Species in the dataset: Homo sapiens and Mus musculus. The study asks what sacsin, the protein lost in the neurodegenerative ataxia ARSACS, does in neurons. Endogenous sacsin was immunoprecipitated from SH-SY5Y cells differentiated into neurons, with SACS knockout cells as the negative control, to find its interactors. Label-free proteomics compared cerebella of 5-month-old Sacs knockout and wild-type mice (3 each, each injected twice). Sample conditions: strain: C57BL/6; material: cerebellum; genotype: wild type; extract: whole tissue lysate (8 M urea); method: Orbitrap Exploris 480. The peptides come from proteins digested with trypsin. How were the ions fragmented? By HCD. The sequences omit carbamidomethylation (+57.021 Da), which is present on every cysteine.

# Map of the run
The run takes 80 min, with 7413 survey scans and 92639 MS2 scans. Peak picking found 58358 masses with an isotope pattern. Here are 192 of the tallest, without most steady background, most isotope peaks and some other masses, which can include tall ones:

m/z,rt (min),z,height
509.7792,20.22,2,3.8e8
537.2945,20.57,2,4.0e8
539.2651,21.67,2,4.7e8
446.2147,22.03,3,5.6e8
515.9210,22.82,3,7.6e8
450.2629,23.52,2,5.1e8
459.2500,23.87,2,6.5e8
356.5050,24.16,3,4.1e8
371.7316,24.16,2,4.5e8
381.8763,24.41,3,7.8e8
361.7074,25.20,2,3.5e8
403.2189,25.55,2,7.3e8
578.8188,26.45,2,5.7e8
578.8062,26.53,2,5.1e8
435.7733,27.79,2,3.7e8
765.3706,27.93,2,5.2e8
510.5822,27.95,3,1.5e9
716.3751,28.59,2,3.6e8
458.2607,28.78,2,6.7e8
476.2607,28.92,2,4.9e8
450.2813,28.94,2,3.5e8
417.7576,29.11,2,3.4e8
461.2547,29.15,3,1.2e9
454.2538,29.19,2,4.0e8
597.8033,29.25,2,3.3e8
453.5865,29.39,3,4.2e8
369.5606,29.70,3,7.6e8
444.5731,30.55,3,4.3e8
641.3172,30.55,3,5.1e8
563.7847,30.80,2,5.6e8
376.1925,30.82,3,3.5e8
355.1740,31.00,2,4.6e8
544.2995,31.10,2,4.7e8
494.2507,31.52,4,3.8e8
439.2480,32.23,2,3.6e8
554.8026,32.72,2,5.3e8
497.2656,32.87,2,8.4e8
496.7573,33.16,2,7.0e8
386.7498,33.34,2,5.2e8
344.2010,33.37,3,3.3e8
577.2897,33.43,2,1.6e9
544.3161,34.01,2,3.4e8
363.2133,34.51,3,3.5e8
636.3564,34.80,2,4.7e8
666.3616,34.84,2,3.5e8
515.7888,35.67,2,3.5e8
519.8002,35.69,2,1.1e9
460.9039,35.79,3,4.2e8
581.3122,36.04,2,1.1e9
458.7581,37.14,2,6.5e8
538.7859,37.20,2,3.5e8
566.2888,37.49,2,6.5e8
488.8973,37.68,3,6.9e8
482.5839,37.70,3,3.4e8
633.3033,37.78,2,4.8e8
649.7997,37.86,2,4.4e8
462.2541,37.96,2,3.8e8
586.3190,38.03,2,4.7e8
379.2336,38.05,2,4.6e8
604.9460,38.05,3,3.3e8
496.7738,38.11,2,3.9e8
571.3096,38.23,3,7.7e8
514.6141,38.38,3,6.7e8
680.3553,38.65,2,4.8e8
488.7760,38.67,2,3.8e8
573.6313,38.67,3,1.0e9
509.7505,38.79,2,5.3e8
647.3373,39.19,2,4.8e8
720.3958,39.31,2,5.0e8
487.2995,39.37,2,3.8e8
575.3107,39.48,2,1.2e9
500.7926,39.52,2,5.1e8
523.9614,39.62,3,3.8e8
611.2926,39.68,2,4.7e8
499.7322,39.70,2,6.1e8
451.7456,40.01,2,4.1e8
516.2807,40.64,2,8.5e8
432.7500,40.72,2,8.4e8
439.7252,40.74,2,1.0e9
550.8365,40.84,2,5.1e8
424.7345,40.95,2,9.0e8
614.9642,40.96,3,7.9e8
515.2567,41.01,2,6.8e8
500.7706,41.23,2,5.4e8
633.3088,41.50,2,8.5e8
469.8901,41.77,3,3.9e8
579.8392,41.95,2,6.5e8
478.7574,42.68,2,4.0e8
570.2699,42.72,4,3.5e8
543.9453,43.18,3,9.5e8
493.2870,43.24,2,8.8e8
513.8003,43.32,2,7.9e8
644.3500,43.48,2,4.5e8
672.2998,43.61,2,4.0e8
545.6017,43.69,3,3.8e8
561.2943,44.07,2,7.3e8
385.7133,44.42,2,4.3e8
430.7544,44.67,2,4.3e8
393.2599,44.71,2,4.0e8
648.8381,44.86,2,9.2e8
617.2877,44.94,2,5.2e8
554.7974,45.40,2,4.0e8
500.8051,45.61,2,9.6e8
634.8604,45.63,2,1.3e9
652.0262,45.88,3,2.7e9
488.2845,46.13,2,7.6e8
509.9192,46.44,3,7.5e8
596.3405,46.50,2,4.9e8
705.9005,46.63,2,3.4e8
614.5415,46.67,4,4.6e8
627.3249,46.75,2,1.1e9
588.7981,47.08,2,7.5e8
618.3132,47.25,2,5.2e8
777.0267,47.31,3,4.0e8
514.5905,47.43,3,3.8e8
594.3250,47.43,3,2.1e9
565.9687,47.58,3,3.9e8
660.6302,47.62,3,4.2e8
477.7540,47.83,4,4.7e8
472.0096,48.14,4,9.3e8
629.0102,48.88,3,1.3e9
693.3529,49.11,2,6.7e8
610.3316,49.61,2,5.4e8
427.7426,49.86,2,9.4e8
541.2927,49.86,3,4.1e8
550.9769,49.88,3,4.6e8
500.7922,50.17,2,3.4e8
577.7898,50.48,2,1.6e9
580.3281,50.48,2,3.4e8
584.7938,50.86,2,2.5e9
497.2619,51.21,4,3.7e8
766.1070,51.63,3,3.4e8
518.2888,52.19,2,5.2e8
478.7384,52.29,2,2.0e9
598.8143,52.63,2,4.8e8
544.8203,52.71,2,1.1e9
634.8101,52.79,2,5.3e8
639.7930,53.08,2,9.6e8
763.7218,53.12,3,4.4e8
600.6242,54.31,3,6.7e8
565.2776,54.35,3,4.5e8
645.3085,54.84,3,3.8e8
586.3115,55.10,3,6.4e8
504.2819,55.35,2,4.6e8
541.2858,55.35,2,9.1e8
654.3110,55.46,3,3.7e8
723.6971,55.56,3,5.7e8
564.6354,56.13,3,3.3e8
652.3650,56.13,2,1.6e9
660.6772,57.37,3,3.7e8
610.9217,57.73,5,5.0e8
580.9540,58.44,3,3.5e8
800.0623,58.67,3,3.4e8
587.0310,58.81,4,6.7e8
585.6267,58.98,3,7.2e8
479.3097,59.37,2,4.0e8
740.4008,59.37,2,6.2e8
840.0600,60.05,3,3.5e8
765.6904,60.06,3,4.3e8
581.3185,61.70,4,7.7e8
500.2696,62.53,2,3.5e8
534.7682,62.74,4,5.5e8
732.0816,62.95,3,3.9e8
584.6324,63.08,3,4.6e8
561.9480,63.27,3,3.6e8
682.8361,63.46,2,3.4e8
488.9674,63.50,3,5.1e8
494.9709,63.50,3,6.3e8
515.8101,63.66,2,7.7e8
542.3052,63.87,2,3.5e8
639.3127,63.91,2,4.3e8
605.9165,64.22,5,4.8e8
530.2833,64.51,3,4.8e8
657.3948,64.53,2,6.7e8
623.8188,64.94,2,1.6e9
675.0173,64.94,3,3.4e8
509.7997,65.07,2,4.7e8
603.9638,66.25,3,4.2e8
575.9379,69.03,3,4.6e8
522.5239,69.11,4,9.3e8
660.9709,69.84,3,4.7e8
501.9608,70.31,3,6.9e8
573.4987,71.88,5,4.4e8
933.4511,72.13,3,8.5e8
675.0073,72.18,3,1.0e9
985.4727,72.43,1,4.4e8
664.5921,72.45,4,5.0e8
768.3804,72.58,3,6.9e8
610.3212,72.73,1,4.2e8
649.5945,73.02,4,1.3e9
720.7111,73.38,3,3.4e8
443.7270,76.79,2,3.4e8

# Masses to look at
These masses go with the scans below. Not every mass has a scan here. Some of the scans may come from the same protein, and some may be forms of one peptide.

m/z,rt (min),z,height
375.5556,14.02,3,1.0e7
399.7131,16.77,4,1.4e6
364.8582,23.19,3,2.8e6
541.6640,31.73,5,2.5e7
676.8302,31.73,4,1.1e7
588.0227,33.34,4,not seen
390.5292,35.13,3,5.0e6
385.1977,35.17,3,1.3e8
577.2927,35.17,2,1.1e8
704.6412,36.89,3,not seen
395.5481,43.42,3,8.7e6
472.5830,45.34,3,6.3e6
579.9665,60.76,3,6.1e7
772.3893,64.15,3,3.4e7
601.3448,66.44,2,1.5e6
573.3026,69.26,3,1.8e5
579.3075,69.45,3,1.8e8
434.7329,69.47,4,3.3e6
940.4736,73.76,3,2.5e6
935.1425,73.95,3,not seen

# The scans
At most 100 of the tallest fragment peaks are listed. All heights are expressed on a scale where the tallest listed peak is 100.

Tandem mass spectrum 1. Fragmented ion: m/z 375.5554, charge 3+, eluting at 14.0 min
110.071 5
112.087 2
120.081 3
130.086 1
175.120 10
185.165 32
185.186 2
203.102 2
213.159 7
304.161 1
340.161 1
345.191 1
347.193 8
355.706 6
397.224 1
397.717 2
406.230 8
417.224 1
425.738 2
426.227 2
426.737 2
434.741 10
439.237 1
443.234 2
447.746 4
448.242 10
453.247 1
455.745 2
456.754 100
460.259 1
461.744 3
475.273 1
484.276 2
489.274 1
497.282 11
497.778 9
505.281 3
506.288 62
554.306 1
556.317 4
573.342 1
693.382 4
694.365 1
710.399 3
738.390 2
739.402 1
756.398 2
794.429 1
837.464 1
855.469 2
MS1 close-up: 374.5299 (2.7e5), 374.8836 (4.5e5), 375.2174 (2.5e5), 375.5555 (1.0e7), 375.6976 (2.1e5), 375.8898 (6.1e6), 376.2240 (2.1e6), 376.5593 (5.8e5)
Identified fragments:
  175.120 y1 +R
  304.161 y2 +E
  460.259 y3 +R
  573.342 y4 +I
  710.399 y5 +H
  355.706 y5++
  406.230 y6++ +T
  456.754 y7++ +T
  506.288 y8++ +V
  213.159 b2 +IV
  443.234 y3-NH3
  556.317 y4-NH3
  693.382 y5-NH3
  347.193 y5-NH3++
  794.429 y6-NH3
  397.224 y6-H2O++
  397.717 y6-NH3++
  447.746 y7-H2O++
  448.242 y7-NH3++
  497.282 y8-H2O++
  497.778 y8-NH3++
  185.165 a2
  203.102 internal TT
  340.161 internal TTH
  453.247 internal TTHI
  110.071 immonium H
  112.087 immonium R-NH3
Likeliest peptide: IVTTHIRER
Match probability: 0.99

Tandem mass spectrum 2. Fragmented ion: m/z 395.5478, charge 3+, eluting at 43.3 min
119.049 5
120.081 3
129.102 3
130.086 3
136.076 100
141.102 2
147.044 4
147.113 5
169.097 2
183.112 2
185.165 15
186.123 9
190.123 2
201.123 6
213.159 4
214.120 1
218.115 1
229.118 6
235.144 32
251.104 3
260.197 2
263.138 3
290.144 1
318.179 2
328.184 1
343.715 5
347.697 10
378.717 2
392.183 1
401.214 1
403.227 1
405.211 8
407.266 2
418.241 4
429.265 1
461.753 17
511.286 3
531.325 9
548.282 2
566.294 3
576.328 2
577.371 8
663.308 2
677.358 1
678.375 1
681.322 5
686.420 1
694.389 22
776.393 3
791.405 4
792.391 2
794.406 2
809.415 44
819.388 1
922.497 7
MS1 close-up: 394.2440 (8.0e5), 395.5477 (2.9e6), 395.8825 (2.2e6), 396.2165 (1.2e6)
Identified fragments:
  147.113 y1 +K
  418.241 y3 +RD
  531.325 y4 +L
  694.389 y5 +Y
  347.697 y5++
  809.415 y6 +D
  405.211 y6++
  922.497 y7 +L
  461.753 y7++
  511.286 y8++ +V
  263.138 b2 +YV
  129.102 y1-H2O
  130.086 y1-NH3
  401.214 y3-NH3
  677.358 y5-NH3
  791.405 y6-H2O
  792.391 y6-NH3
  235.144 a2
  185.165 internal VL-CO
  201.123 internal LD-CO
  213.159 internal VL
  229.118 internal LD
  328.184 internal VLD
  392.183 internal LDY
  548.282 internal DYLR
  136.076 immonium Y
Likeliest peptide: YVLDYLRDK
Match probability: 0.99

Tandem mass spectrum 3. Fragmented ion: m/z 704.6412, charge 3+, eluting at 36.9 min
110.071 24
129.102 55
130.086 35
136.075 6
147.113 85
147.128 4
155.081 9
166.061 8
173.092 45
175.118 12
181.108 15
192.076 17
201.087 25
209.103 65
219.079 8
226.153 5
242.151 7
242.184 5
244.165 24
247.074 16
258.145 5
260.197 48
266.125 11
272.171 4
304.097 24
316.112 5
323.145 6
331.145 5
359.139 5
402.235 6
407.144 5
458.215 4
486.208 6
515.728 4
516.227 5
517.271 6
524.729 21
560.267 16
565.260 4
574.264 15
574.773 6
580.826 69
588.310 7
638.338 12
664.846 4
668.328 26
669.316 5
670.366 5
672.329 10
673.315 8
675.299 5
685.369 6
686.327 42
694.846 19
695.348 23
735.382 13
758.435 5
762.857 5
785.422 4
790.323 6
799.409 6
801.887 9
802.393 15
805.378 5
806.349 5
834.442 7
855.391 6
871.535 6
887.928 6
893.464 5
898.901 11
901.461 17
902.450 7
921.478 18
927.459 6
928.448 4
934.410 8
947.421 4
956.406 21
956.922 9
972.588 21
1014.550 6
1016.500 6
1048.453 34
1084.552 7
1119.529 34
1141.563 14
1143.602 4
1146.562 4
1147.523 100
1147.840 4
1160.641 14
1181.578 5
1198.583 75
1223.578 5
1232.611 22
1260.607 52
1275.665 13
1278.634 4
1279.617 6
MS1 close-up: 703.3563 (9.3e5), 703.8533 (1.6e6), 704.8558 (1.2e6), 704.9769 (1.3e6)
Identified fragments:
  147.113 y1 +K
  244.165 y2 +P
  402.235 y4 +SA
  785.422 y7 +HFV
  855.391 y14++
  898.901 y15++ +S
  956.406 y16++ +D
  201.087 b2 +AE
  316.112 b3 +D
  129.102 y1-H2O
  130.086 y1-NH3
  226.153 y2-H2O
  242.151 y5-H2O++
  947.421 y16-H2O++
  173.092 a2
  110.071 immonium H
  136.075 immonium Y
Likeliest peptide: AEDSGEYH(ox)CVYHFVSAPK
Match probability: 0.15
Could also be: AEDSGEYHCVYH(ox)FVSAPK (0.15); another sequence or form (0.70)
The doubt is over which residue is modified.

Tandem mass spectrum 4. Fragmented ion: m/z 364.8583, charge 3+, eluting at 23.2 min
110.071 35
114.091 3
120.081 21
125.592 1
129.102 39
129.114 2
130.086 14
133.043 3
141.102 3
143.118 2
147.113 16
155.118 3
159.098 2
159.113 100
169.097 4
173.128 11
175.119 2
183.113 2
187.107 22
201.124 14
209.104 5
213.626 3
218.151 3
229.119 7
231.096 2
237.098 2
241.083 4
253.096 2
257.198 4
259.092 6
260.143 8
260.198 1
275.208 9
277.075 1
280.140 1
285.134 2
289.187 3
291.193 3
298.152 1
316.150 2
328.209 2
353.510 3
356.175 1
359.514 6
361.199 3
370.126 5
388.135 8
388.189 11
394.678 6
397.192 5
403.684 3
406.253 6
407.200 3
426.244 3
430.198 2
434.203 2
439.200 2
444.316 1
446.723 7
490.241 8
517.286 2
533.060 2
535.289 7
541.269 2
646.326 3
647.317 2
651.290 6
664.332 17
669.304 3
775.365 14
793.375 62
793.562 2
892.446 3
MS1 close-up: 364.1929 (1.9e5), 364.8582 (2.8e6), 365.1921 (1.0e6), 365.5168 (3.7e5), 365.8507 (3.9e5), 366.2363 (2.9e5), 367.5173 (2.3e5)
Identified fragments:
  147.113 y1 +K
  275.208 y2 +K
  406.253 y3 +M
  535.289 y4 +E
  664.332 y5 +E
  793.375 y6 +E
  397.192 y6++
  892.446 y7 +V
  446.723 y7++
  298.152 y7+++
  490.241 y8++ +S
  201.124 b2 +LS
  129.102 y1-H2O
  130.086 y1-NH3
  257.198 y2-H2O
  517.286 y4-H2O
  646.326 y5-H2O
  775.365 y6-H2O
  388.189 y6-H2O++
  183.113 b2-H2O
  669.304 b6-H2O
  173.128 a2
  316.150 internal SVE
  370.126 internal EEE-H2O
  388.135 internal EEE
Likeliest peptide: LSVEEEMKK
Match probability: 0.99

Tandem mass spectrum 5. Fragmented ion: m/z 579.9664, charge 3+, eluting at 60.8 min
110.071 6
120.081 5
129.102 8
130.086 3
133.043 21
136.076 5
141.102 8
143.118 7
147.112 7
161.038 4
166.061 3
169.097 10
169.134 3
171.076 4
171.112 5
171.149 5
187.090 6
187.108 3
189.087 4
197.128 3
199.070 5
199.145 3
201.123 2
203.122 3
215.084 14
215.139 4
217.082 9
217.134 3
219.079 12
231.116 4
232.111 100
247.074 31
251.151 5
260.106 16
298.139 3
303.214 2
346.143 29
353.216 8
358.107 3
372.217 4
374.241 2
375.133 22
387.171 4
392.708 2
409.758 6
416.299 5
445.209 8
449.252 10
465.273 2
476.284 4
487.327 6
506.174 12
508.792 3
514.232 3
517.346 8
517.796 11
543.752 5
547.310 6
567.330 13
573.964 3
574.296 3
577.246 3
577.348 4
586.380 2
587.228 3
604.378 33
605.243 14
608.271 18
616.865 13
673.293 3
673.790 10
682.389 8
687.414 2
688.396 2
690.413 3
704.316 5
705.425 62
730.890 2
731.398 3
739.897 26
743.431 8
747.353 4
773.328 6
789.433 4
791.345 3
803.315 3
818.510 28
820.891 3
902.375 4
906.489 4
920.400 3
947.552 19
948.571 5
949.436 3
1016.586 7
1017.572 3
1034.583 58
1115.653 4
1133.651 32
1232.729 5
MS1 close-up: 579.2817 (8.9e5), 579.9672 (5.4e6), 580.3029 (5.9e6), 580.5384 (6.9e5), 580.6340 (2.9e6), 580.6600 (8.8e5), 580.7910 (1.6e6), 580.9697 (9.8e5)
Identified fragments:
  147.112 y1 +K
  303.214 y2 +R
  416.299 y3 +I
  517.346 y4 +T
  604.378 y5 +S
  705.425 y6 +T
  353.216 y6++
  818.510 y7 +L
  409.758 y7++
  947.552 y8 +E
  1034.583 y9 +S
  517.796 y9++
  1133.651 y10 +V
  567.330 y10++
  1232.729 y11 +V
  616.865 y11++
  682.389 y12++ +M
  739.897 y13++ +D
  789.433 y14++ +V
  260.106 b2 +CV
  375.133 b3 +D
  506.174 b4 +M
  605.243 b5 +V
  704.316 b6 +V
  791.345 b7 +S
  129.102 y1-H2O
  130.086 y1-NH3
  687.414 y6-H2O
  688.396 y6-NH3
  465.273 y8-H2O++
  508.792 y9-H2O++
  730.890 y13-H2O++
  587.228 b5-H2O
  773.328 b7-H2O
  902.375 b8-H2O
  133.043 a1
  232.111 a2
  577.246 a5
  573.964 p-H2O+++
  574.296 p-NH3+++
  169.097 internal VS-H2O
  171.076 internal TS-H2O
  171.149 internal VV-CO
  187.108 internal VS
  189.087 internal TS
  197.128 internal LT-H2O
  199.070 internal SE-H2O
  199.145 internal VV
  203.122 internal MV-CO
  215.139 internal LT
  217.082 internal SE
  219.079 internal DM-CO
  231.116 internal MV
  247.074 internal DM
  346.143 internal VDM
  445.209 internal VDMV
  731.398 y13-H2O++ 13C
Likeliest peptide: CVDMVVSELTSTIRK
Match probability: 0.99

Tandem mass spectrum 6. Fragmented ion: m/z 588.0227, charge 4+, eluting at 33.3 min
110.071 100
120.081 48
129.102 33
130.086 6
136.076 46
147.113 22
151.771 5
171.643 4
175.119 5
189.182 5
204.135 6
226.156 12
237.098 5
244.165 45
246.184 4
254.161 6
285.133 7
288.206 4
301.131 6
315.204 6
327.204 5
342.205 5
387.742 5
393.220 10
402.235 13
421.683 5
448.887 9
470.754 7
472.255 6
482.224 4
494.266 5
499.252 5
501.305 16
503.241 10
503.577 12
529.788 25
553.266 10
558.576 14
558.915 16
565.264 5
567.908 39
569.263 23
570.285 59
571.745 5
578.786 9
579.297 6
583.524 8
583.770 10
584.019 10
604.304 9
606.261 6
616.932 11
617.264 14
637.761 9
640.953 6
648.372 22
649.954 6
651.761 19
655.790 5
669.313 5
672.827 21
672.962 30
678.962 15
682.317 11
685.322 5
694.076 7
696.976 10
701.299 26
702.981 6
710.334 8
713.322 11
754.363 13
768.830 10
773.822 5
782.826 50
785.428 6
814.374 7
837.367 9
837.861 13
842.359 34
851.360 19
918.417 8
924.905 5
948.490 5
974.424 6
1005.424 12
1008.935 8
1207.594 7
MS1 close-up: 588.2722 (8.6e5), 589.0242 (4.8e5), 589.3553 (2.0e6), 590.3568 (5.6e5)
Identified fragments:
  147.113 y1 +K
  244.165 y2 +P
  315.204 y3 +A
  402.235 y4 +S
  501.305 y5 +V
  648.372 y6 +F
  785.428 y7 +H
  393.220 y7++
  948.490 y8 +Y
  1207.594 y10 +CV
  604.304 y10++
  672.827 y11++ +H
  448.887 y11+++
  754.363 y12++ +Y
  503.241 y12+++
  565.264 y14+++ +GE
  254.161 b2 +PR
  569.263 b5 +AED
  285.133 b5++
  713.322 b7 +SG
  842.359 b8 +E
  421.683 b8++
  1005.424 b9 +Y
  571.745 b10++ +H
  651.761 b11++ +C
  701.299 b12++ +V
  782.826 b13++ +Y
  851.360 b14++ +H
  567.908 b14+++
  924.905 b15++ +F
  616.932 b15+++
  974.424 b16++ +V
  649.954 b16+++
  678.962 b17+++ +S
  129.102 y1-H2O
  130.086 y1-NH3
  226.156 y2-H2O
  773.822 b13-H2O++
  1008.935 b17-H2O++
  685.322 a7
  583.524 p-H2O++++
  583.770 p-NH3++++
  301.131 internal YH
  110.071 immonium H
  120.081 immonium F
  136.076 immonium Y
  503.577 y12+++ 13C
  584.019 p-NH3++++ 13C
  617.264 b15+++ 13C
Likeliest peptide: PRAEDSGEYHCVYHFVSAPK
Match probability: 0.99

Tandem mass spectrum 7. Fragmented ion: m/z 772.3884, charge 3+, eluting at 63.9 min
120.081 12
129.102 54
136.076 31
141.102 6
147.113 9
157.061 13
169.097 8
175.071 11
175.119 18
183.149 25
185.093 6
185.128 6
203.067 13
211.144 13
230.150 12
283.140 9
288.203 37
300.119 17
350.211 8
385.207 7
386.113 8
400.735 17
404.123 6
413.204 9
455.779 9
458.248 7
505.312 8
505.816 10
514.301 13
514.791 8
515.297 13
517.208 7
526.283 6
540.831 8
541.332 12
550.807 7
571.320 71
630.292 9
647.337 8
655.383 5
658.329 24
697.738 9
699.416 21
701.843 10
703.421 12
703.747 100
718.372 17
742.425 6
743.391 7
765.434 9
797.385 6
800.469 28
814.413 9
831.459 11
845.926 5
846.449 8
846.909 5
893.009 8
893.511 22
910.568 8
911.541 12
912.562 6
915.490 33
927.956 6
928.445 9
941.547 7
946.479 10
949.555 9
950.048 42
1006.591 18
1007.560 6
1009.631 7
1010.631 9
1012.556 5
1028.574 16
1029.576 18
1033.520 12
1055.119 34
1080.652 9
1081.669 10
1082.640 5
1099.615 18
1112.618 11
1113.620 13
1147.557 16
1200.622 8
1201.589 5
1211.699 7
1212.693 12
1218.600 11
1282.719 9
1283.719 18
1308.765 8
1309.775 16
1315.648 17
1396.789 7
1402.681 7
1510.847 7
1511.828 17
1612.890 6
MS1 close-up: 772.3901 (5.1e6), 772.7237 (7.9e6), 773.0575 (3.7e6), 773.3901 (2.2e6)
Identified fragments:
  147.113 y1 +K
  647.337 y6
  718.372 y7 +A
  831.459 y8 +L
  946.479 y9 +D
  1033.520 y10 +S
  1147.557 y11 +N
  1218.600 y12 +A
  1315.648 y13 +P
  658.329 y13++
  1402.681 y14 +S
  701.843 y14++
  404.123 b3 +ENC
  517.208 b4 +L
  630.292 b5 +I
  814.413 b7 +LA
  129.102 y1-H2O
  386.113 b3-H2O
  797.385 b7-NH3
Likeliest peptide: ENCLILAVSPANSDLANSDALK
Match probability: 0.90

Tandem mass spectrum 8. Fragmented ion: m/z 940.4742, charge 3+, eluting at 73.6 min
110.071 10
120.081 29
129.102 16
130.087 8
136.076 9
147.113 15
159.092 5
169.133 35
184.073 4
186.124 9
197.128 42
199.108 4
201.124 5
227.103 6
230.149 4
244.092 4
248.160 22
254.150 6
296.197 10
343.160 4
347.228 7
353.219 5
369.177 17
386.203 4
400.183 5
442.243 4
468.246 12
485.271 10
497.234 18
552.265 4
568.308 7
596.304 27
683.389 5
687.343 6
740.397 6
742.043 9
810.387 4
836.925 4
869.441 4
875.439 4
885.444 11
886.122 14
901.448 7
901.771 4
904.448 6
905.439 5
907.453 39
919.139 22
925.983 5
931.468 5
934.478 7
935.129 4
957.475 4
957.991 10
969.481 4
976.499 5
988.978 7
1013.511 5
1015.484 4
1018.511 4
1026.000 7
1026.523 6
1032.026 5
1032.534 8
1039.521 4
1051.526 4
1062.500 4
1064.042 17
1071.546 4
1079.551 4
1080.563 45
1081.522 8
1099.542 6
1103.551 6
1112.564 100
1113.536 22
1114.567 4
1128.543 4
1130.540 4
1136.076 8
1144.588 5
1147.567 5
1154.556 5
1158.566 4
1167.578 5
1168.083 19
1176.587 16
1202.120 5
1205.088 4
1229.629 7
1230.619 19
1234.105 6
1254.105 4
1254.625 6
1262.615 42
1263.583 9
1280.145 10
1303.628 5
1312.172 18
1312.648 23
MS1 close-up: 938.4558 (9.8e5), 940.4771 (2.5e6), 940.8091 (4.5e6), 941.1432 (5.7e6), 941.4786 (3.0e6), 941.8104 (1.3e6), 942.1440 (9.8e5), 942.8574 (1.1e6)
Identified fragments:
  147.113 y1 +K
  248.160 y2 +T
  347.228 y3 +V
  1013.511 y8
  1128.543 y9 +D
  836.925 y13++
  901.448 y14++ +E
  957.991 y15++ +I
  1064.042 y17++ +PD
  1112.564 y18++ +P
  1176.587 y19++ +Q
  1234.105 y20++ +D
  1262.615 y21++ +G
  1312.172 y22++ +V
  907.453 y23+++ +P
  197.128 b2 +VP
  296.197 b3 +V
  353.219 b4 +G
  468.246 b5 +D
  596.304 b6 +Q
  905.439 b9 +PPD
  1018.511 b10 +I
  1147.567 b11 +E
  969.481 b17++
  1026.000 b18++ +L
  1099.542 b19++ +M(ox)
  129.102 y1-H2O
  130.087 y1-NH3
  230.149 y2-H2O
  1080.563 y18-CH4SO++
  1103.551 y18-H2O++
  1144.588 y19-CH4SO++
  1167.578 y19-H2O++
  1168.083 y19-NH3++
  1230.619 y21-CH4SO++
  1254.105 y21-NH3++
  1280.145 y22-CH4SO++
  1303.628 y22-NH3++
  1130.540 b11-NH3
  1154.556 b20-H2O++
  169.133 a2
  568.308 a6
  919.139 p-CH4SO+++
  934.478 p-H2O+++
  201.124 internal VT
  244.092 internal DQ
  254.150 internal PVG
  369.177 internal PVGD
  400.183 internal VGDQ
  497.234 internal PVGDQ
  552.265 internal PPDIE
  120.081 immonium F
Likeliest peptide: VPVGDQPPDIEFQIRDMLM(ox)QFVTK
Match probability: 0.90
Could also be: VPVGDQPPDIEFQIRDM(ox)LMQFVTK (0.10)
The doubt is over which residue is modified.

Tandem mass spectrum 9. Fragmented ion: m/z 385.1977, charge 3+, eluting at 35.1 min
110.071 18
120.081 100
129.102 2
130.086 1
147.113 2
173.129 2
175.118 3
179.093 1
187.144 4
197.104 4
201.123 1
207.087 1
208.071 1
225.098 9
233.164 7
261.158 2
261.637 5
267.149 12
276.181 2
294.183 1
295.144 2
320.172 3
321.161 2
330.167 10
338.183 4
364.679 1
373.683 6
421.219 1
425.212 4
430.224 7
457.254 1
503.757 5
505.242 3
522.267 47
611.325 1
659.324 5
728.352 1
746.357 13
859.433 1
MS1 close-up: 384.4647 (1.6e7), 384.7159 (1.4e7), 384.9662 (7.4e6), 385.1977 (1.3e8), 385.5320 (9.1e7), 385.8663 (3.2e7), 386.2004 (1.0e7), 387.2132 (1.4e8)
Identified fragments:
  175.118 y1 +R
  338.183 y2 +Y
  425.212 y3 +S
  522.267 y4 +P
  261.637 y4++
  659.324 y5 +H
  330.167 y5++
  746.357 y6 +S
  373.683 y6++
  859.433 y7 +L
  430.224 y7++
  503.757 y8++ +F
  295.144 b2 +FF
  320.172 y2-H2O
  505.242 y4-NH3
  728.352 y6-H2O
  364.679 y6-H2O++
  421.219 y7-H2O++
  267.149 a2
  173.129 internal LS-CO
  197.104 internal SH-CO
  201.123 internal LS
  207.087 internal SH-H2O
  225.098 internal SH
  233.164 internal FL-CO
  261.158 internal FL
  110.071 immonium H
  120.081 immonium F
Likeliest peptide: FFLSHPSYR
Match probability: 0.99

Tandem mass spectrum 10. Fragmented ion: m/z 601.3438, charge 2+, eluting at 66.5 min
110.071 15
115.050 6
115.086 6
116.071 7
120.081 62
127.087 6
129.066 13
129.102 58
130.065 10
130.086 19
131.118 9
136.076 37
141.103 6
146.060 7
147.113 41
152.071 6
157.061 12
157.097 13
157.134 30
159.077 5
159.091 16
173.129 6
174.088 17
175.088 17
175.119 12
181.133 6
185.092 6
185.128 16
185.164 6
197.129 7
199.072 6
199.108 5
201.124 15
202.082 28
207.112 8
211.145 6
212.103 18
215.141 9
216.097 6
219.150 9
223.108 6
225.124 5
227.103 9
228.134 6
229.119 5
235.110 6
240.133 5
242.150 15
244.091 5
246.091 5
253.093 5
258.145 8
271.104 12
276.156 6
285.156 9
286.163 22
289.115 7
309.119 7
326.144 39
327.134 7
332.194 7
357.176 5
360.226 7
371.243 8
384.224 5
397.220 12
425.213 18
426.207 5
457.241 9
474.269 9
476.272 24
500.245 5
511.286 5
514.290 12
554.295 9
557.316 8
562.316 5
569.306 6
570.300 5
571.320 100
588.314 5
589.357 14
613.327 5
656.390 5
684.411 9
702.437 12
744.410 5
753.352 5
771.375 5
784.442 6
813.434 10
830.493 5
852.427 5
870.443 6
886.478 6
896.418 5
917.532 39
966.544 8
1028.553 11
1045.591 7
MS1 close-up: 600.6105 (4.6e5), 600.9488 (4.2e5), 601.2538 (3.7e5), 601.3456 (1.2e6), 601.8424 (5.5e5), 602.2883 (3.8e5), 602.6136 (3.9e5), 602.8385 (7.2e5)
Identified fragments:
  147.113 y1 +K
  276.156 y2 +E
  476.272 y4 +SL
  589.357 y5 +L
  702.437 y6 +L
  830.493 y7 +Q
  917.532 y8 +S
  1045.591 y9 +Q
  157.097 b1 +(carb)-L
  285.156 b2 +Q
  500.245 b4 +SQ
  613.327 b5 +L
  130.086 y1-NH3
  258.145 y2-H2O
  1028.553 y9-NH3
  514.290 y9-H2O++
  129.102 a1
  457.241 internal QSQL
Likeliest peptide: (carb)-LQSQLLSLEK
Match probability: 0.45
Could also be: (carb)-LQSQLLSIEK (0.45)
These differ only by I and L, which have the same mass.

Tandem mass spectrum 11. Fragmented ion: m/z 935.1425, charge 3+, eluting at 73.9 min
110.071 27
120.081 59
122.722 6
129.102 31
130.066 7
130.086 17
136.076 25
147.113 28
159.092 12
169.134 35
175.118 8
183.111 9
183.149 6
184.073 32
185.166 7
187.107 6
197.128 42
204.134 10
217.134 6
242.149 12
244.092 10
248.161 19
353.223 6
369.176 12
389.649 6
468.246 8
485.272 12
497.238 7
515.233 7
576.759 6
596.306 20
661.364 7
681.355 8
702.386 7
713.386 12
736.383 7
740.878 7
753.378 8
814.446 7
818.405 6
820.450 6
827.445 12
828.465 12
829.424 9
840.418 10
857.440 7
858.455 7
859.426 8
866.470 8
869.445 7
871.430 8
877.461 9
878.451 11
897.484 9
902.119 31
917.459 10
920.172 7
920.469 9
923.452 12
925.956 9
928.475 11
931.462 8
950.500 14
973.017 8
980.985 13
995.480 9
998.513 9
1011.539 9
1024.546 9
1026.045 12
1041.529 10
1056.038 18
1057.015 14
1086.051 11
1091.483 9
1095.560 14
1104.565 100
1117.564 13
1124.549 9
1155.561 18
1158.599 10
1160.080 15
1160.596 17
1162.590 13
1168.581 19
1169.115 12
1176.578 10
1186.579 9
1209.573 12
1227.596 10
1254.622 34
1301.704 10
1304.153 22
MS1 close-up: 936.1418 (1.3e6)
Compared with scan 8, the neutral mass is about 16.00 Da lighter. Shared peaks include scan 8's b2, b4, b5, b6, y1 and y2. Moved by the same mass, divided by the ion's charge: scan 8's y17++ to 1056.038, y18++ to 1104.565, y21++ to 1254.622, y22++ to 1304.153, y23+++ to 902.119.
Identified fragments:
  147.113 y1 +K
  248.161 y2 +T
  1056.038 y17++
  1104.565 y18++ +P
  1254.622 y21++ +GDQ
  1304.153 y22++ +V
  902.119 y23+++ +P
  197.128 b2 +VP
  353.223 b4 +VG
  468.246 b5 +D
  596.306 b6 +Q
  1155.561 b20++
  129.102 y1-H2O
  130.086 y1-NH3
  998.513 y16-H2O++
  1095.560 y18-H2O++
  1160.080 y19-NH3++
  169.134 a2
  369.176 internal PVGD
  497.238 internal PVGDQ
  120.081 immonium F
Likeliest peptide: VPVGDQPPDIEFQIRDMLMQFVTK
Match probability: 0.90

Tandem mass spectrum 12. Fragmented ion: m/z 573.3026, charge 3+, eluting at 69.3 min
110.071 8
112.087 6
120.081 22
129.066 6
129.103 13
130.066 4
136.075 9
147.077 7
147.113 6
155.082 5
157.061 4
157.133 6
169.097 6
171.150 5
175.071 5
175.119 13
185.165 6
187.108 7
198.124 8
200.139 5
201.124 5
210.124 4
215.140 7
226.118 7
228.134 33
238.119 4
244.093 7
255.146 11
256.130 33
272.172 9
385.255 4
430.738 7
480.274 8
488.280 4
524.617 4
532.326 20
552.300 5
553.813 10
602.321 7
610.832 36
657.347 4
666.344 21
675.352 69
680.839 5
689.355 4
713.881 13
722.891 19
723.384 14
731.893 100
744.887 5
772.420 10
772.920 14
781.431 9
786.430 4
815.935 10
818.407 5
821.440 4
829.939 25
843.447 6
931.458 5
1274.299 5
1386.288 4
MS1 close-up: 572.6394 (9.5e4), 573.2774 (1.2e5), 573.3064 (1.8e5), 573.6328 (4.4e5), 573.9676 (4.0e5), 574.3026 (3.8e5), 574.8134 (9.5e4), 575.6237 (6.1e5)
Identified fragments:
  175.119 y1 +R
  272.172 y2 +P
  385.255 y3 +L
  532.326 y4 +F
  430.738 y7++ +GRD
  480.274 y8++ +V
  553.813 y9++ +F
  610.832 y10++ +N
  675.352 y11++ +E
  731.893 y12++ +L
  781.431 y13++ +V
  815.935 y14++ +S(-h2o)
  157.061 b2 +SS(-h2o)
  256.130 b3 +V
  255.146 y2-NH3
  786.430 y6-NH3
  843.447 y7-NH3
  602.321 y10-NH3++
  666.344 y11-H2O++
  722.891 y12-H2O++
  723.384 y12-NH3++
  772.420 y13-H2O++
  772.920 y13-NH3++
  238.119 b3-H2O
  129.066 a2
  228.134 a3
  169.097 internal S(-h2o)V
  244.093 internal EN
  112.087 immonium R-NH3
  120.081 immonium F
Likeliest peptide: SS(-h2o)VLENFVGRDFLPR
Match probability: 0.60
Could also be: S(-h2o)SVLENFVGRDFLPR (0.15); another sequence or form (0.25)
The doubt is over which residue is modified.

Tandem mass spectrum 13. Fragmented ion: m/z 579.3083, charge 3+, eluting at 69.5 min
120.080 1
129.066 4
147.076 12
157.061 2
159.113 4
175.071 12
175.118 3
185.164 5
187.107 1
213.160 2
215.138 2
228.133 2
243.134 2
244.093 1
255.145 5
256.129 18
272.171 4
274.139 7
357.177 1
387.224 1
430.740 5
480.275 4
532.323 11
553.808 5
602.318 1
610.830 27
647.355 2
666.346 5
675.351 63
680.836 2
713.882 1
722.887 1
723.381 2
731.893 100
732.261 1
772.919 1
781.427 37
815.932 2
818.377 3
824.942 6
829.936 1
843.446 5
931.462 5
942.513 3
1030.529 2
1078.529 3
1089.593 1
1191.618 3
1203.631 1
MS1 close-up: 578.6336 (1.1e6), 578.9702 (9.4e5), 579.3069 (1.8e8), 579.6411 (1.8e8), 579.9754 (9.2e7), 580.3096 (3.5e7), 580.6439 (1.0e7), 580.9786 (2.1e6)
Identified fragments:
  175.118 y1 +R
  272.171 y2 +P
  532.323 y4 +FL
  647.355 y5 +D
  430.740 y7++ +GR
  480.275 y8++ +V
  553.808 y9++ +F
  610.830 y10++ +N
  675.351 y11++ +E
  731.893 y12++ +L
  781.427 y13++ +V
  824.942 y14++ +S
  175.071 b2 +SS
  274.139 b3 +V
  387.224 b4 +L
  255.145 y2-NH3
  843.446 y7-NH3
  942.513 y8-NH3
  1089.593 y9-NH3
  1203.631 y10-NH3
  602.318 y10-NH3++
  666.346 y11-H2O++
  722.887 y12-H2O++
  723.381 y12-NH3++
  772.919 y13-NH3++
  815.932 y14-H2O++
  157.061 b2-H2O
  256.129 b3-H2O
  147.076 a2
  159.113 internal SV-CO
  185.164 internal VL-CO
  187.107 internal SV
  213.160 internal VL
  215.138 internal LE-CO
  243.134 internal LE
  244.093 internal EN
  357.177 internal LEN
  120.080 immonium F
Likeliest peptide: SSVLENFVGRDFLPR
Match probability: 0.99

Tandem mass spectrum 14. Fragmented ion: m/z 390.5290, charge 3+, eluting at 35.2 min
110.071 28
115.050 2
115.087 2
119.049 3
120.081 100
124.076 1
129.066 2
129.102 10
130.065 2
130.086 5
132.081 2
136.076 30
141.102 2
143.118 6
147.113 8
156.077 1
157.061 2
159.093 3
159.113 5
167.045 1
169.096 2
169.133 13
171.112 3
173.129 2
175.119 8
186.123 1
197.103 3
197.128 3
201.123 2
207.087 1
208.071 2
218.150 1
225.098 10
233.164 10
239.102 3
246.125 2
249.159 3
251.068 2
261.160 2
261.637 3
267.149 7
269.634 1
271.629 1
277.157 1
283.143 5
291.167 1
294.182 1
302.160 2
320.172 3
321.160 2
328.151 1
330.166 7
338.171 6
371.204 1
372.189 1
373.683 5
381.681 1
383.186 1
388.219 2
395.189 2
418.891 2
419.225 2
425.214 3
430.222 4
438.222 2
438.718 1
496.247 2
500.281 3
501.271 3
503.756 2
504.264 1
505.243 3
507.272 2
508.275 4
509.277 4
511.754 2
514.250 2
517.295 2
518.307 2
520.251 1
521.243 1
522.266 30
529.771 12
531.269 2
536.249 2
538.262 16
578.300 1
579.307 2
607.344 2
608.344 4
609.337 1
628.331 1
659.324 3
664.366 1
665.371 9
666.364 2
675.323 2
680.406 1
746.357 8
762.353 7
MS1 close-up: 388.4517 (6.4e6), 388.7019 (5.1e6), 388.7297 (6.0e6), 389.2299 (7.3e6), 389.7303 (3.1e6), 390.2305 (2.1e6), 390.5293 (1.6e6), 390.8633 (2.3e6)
Identified fragments:
  175.119 y1 +R
  425.214 y3 +SY
  538.262 y4 +P(ox)
  269.634 y4++
  675.323 y5 +H
  762.353 y6 +S
  381.681 y6++
  438.222 y7++ +L
  511.754 y8++ +F
  320.172 y2-H2O
  520.251 y4-H2O
  267.149 a2
  173.129 internal LS-CO
  197.103 internal SH-CO
  201.123 internal LS
  207.087 internal SH-H2O
  225.098 internal SH
  233.164 internal FL-CO
  261.160 internal FL
  110.071 immonium H
  120.081 immonium F
  136.076 immonium Y
Likeliest peptide: FFLSHP(ox)SYR
Match probability: 0.20
Could also be: FFLSH(ox)PSYR (0.10); another sequence or form (0.70)
The doubt is over which residue is modified.

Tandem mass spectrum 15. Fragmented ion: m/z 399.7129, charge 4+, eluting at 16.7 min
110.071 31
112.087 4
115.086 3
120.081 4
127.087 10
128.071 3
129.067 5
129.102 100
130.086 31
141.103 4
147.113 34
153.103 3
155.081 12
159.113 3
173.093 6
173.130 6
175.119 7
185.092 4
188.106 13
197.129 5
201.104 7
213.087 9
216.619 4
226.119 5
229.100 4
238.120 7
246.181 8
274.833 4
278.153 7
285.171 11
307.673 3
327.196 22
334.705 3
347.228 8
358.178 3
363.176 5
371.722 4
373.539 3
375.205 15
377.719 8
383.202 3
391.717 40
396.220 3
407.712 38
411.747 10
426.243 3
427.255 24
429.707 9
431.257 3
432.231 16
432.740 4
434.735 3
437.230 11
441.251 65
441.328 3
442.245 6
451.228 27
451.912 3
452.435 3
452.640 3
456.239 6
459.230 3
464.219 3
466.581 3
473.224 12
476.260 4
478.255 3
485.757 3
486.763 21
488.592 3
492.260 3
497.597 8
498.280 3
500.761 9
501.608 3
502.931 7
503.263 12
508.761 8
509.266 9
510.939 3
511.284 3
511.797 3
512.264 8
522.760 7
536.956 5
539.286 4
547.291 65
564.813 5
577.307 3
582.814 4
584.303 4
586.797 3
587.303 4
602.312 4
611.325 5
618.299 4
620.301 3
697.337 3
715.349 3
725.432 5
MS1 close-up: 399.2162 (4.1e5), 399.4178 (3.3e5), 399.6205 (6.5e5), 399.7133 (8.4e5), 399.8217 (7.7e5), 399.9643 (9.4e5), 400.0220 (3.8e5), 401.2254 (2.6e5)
Identified fragments:
  147.113 y1 +K
  278.153 y2 +M
  375.205 y3 +P
  188.106 y3++
  432.231 y4 +G
  216.619 y4++
  503.263 y5 +A
  618.299 y6 +D
  715.349 y7 +P
  358.178 y7++
  407.712 y8++ +V
  327.196 b5++
  391.717 b6++ +E
  441.251 b7++ +V
  547.291 b9++ +PD
  582.814 b10++ +A
  611.325 b11++ +G
  129.102 y1-H2O
  130.086 y1-NH3
  697.337 y7-H2O
  383.202 b6-NH3++
  432.740 b7-NH3++
  602.312 b11-H2O++
  127.087 internal GP-CO
  129.067 internal AG
  155.081 internal GP
  185.092 internal PD-CO
  197.129 internal VP
  201.104 internal PM-CO
  213.087 internal PD
  226.119 internal AGP
  229.100 internal PM
  112.087 immonium R-NH3
Likeliest peptide: RKRPDEVPDAGPMK
Match probability: 0.99

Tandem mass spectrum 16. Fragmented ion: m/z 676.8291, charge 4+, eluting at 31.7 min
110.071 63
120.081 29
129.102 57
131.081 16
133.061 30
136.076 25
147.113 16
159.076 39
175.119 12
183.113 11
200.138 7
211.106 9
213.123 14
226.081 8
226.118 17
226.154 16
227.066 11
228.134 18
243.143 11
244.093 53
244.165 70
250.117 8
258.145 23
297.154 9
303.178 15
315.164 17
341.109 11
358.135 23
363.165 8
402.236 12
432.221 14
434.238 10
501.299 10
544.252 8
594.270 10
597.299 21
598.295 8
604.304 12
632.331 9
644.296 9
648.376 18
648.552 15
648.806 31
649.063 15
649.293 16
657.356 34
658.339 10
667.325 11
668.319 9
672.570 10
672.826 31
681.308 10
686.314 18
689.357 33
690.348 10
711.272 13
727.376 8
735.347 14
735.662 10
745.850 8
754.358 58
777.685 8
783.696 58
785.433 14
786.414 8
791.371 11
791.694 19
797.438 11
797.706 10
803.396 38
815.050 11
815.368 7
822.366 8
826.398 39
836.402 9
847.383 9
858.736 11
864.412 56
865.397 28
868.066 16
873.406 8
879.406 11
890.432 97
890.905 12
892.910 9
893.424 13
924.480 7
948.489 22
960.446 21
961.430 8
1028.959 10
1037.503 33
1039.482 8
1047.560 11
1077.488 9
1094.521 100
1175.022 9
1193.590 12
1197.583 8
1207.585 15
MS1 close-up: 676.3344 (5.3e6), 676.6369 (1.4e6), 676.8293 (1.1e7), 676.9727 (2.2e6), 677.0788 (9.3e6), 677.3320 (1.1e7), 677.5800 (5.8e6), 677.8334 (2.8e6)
Compared with scan 6, the neutral mass is about 355.23 Da heavier. Shared peaks include that scan's y5, y6, y7, y8, y10, y10++, y11++ and y12++. Moved by the same mass, divided by the ion's charge: scan 6's b5 to 924.480 (b8 here), b8 to 1197.583 (b11 here), b13++ to 960.446 (b16++ here), b14++ to 1028.959 (b17++ here), b14+++ to 686.314 (b17+++ here).
Identified fragments:
  147.113 y1 +K
  244.165 y2 +P
  402.236 y4 +SA
  501.299 y5 +V
  648.376 y6 +F
  785.433 y7 +H
  948.489 y8 +Y
  1047.560 y9 +V
  1207.585 y10 +C
  604.304 y10++
  672.826 y11++ +H
  754.358 y12++ +Y
  847.383 y14++ +GE
  890.905 y15++ +S
  594.270 y15+++
  1175.022 y20++
  783.696 y20+++
  826.398 y21+++ +K
  864.412 y22+++ +N
  648.552 y22++++
  228.134 b2 +IN
  924.480 b8
  1197.583 b11 +SGE
  960.446 b16++
  1028.959 b17++ +H
  686.314 b17+++
  735.347 b18+++ +F
  129.102 y1-H2O
  226.154 y2-H2O
  745.850 y12-NH3++
  211.106 b2-NH3
  200.138 a2
  672.570 p-NH3++++
  258.145 internal VSA
  110.071 immonium H
  120.081 immonium F
  136.076 immonium Y
  648.806 y22++++ 13C
  649.063 y22++++ 13C2
Likeliest peptide: INKPRAEDSGEYHCVYHFVSAPK
Match probability: 0.99

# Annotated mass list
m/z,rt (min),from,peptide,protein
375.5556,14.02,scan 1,IVTTHIRER,Dnm1
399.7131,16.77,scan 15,RKRPDEVPDAGPMK,a variant or close relative of Nptn
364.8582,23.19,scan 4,LSVEEEMKK,Kctd8
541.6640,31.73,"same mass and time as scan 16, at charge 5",INKPRAEDSGEYHCVYHFVSAPK,Nptn
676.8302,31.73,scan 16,INKPRAEDSGEYHCVYHFVSAPK,Nptn
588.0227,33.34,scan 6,PRAEDSGEYHCVYHFVSAPK,Nptn
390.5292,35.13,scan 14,FFLSHP(ox)SYR (only a guess),"Dnm1, if the peptide is right"
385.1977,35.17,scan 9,FFLSHPSYR,Dnm1
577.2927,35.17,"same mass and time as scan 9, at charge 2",FFLSHPSYR,Dnm1
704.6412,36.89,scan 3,AEDSGEYH(ox)CVYHFVSAPK (only a guess),"Nptn, if the peptide is right"
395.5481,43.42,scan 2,YVLDYLRDK,Kctd8
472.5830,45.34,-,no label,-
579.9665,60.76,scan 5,CVDMVVSELTSTIRK,a variant or close relative of Dnm1
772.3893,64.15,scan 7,ENCLILAVSPANSDLANSDALK,Dnm1
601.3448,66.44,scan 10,(carb)-LQSQLLSLEK (I or L uncertain),Dnm1 (or a close relative)
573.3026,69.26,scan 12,SS(-h2o)VLENFVGRDFLPR (uncertain),"Dnm1 (or a close relative), if the peptide is right"
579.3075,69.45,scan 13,SSVLENFVGRDFLPR,Dnm1 (or a close relative)
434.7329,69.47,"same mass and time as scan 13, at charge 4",SSVLENFVGRDFLPR,Dnm1 (or a close relative)
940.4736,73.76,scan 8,VPVGDQPPDIEFQIRDMLM(ox)QFVTK (site uncertain),Dnm1
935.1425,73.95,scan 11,VPVGDQPPDIEFQIRDMLMQFVTK,Dnm1

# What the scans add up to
- Scans 1, 5, 7, 8, 9, 10, 11 and 13: 7 peptides of Dynamin-1 (Dnm1, P39053) or of its close relatives. Scans 12 and 14 may belong here too.
- Scans 2 and 4: 2 peptides of BTB/POZ domain-containing protein KCTD8 (Kctd8, Q50H33). These scans cover residues 108-116 and 437-445 of its 476 residues.
- Scans 6, 15 and 16: 3 peptides of Neuroplastin (Nptn, P97300) or of its close relatives. Scan 3 may belong here too.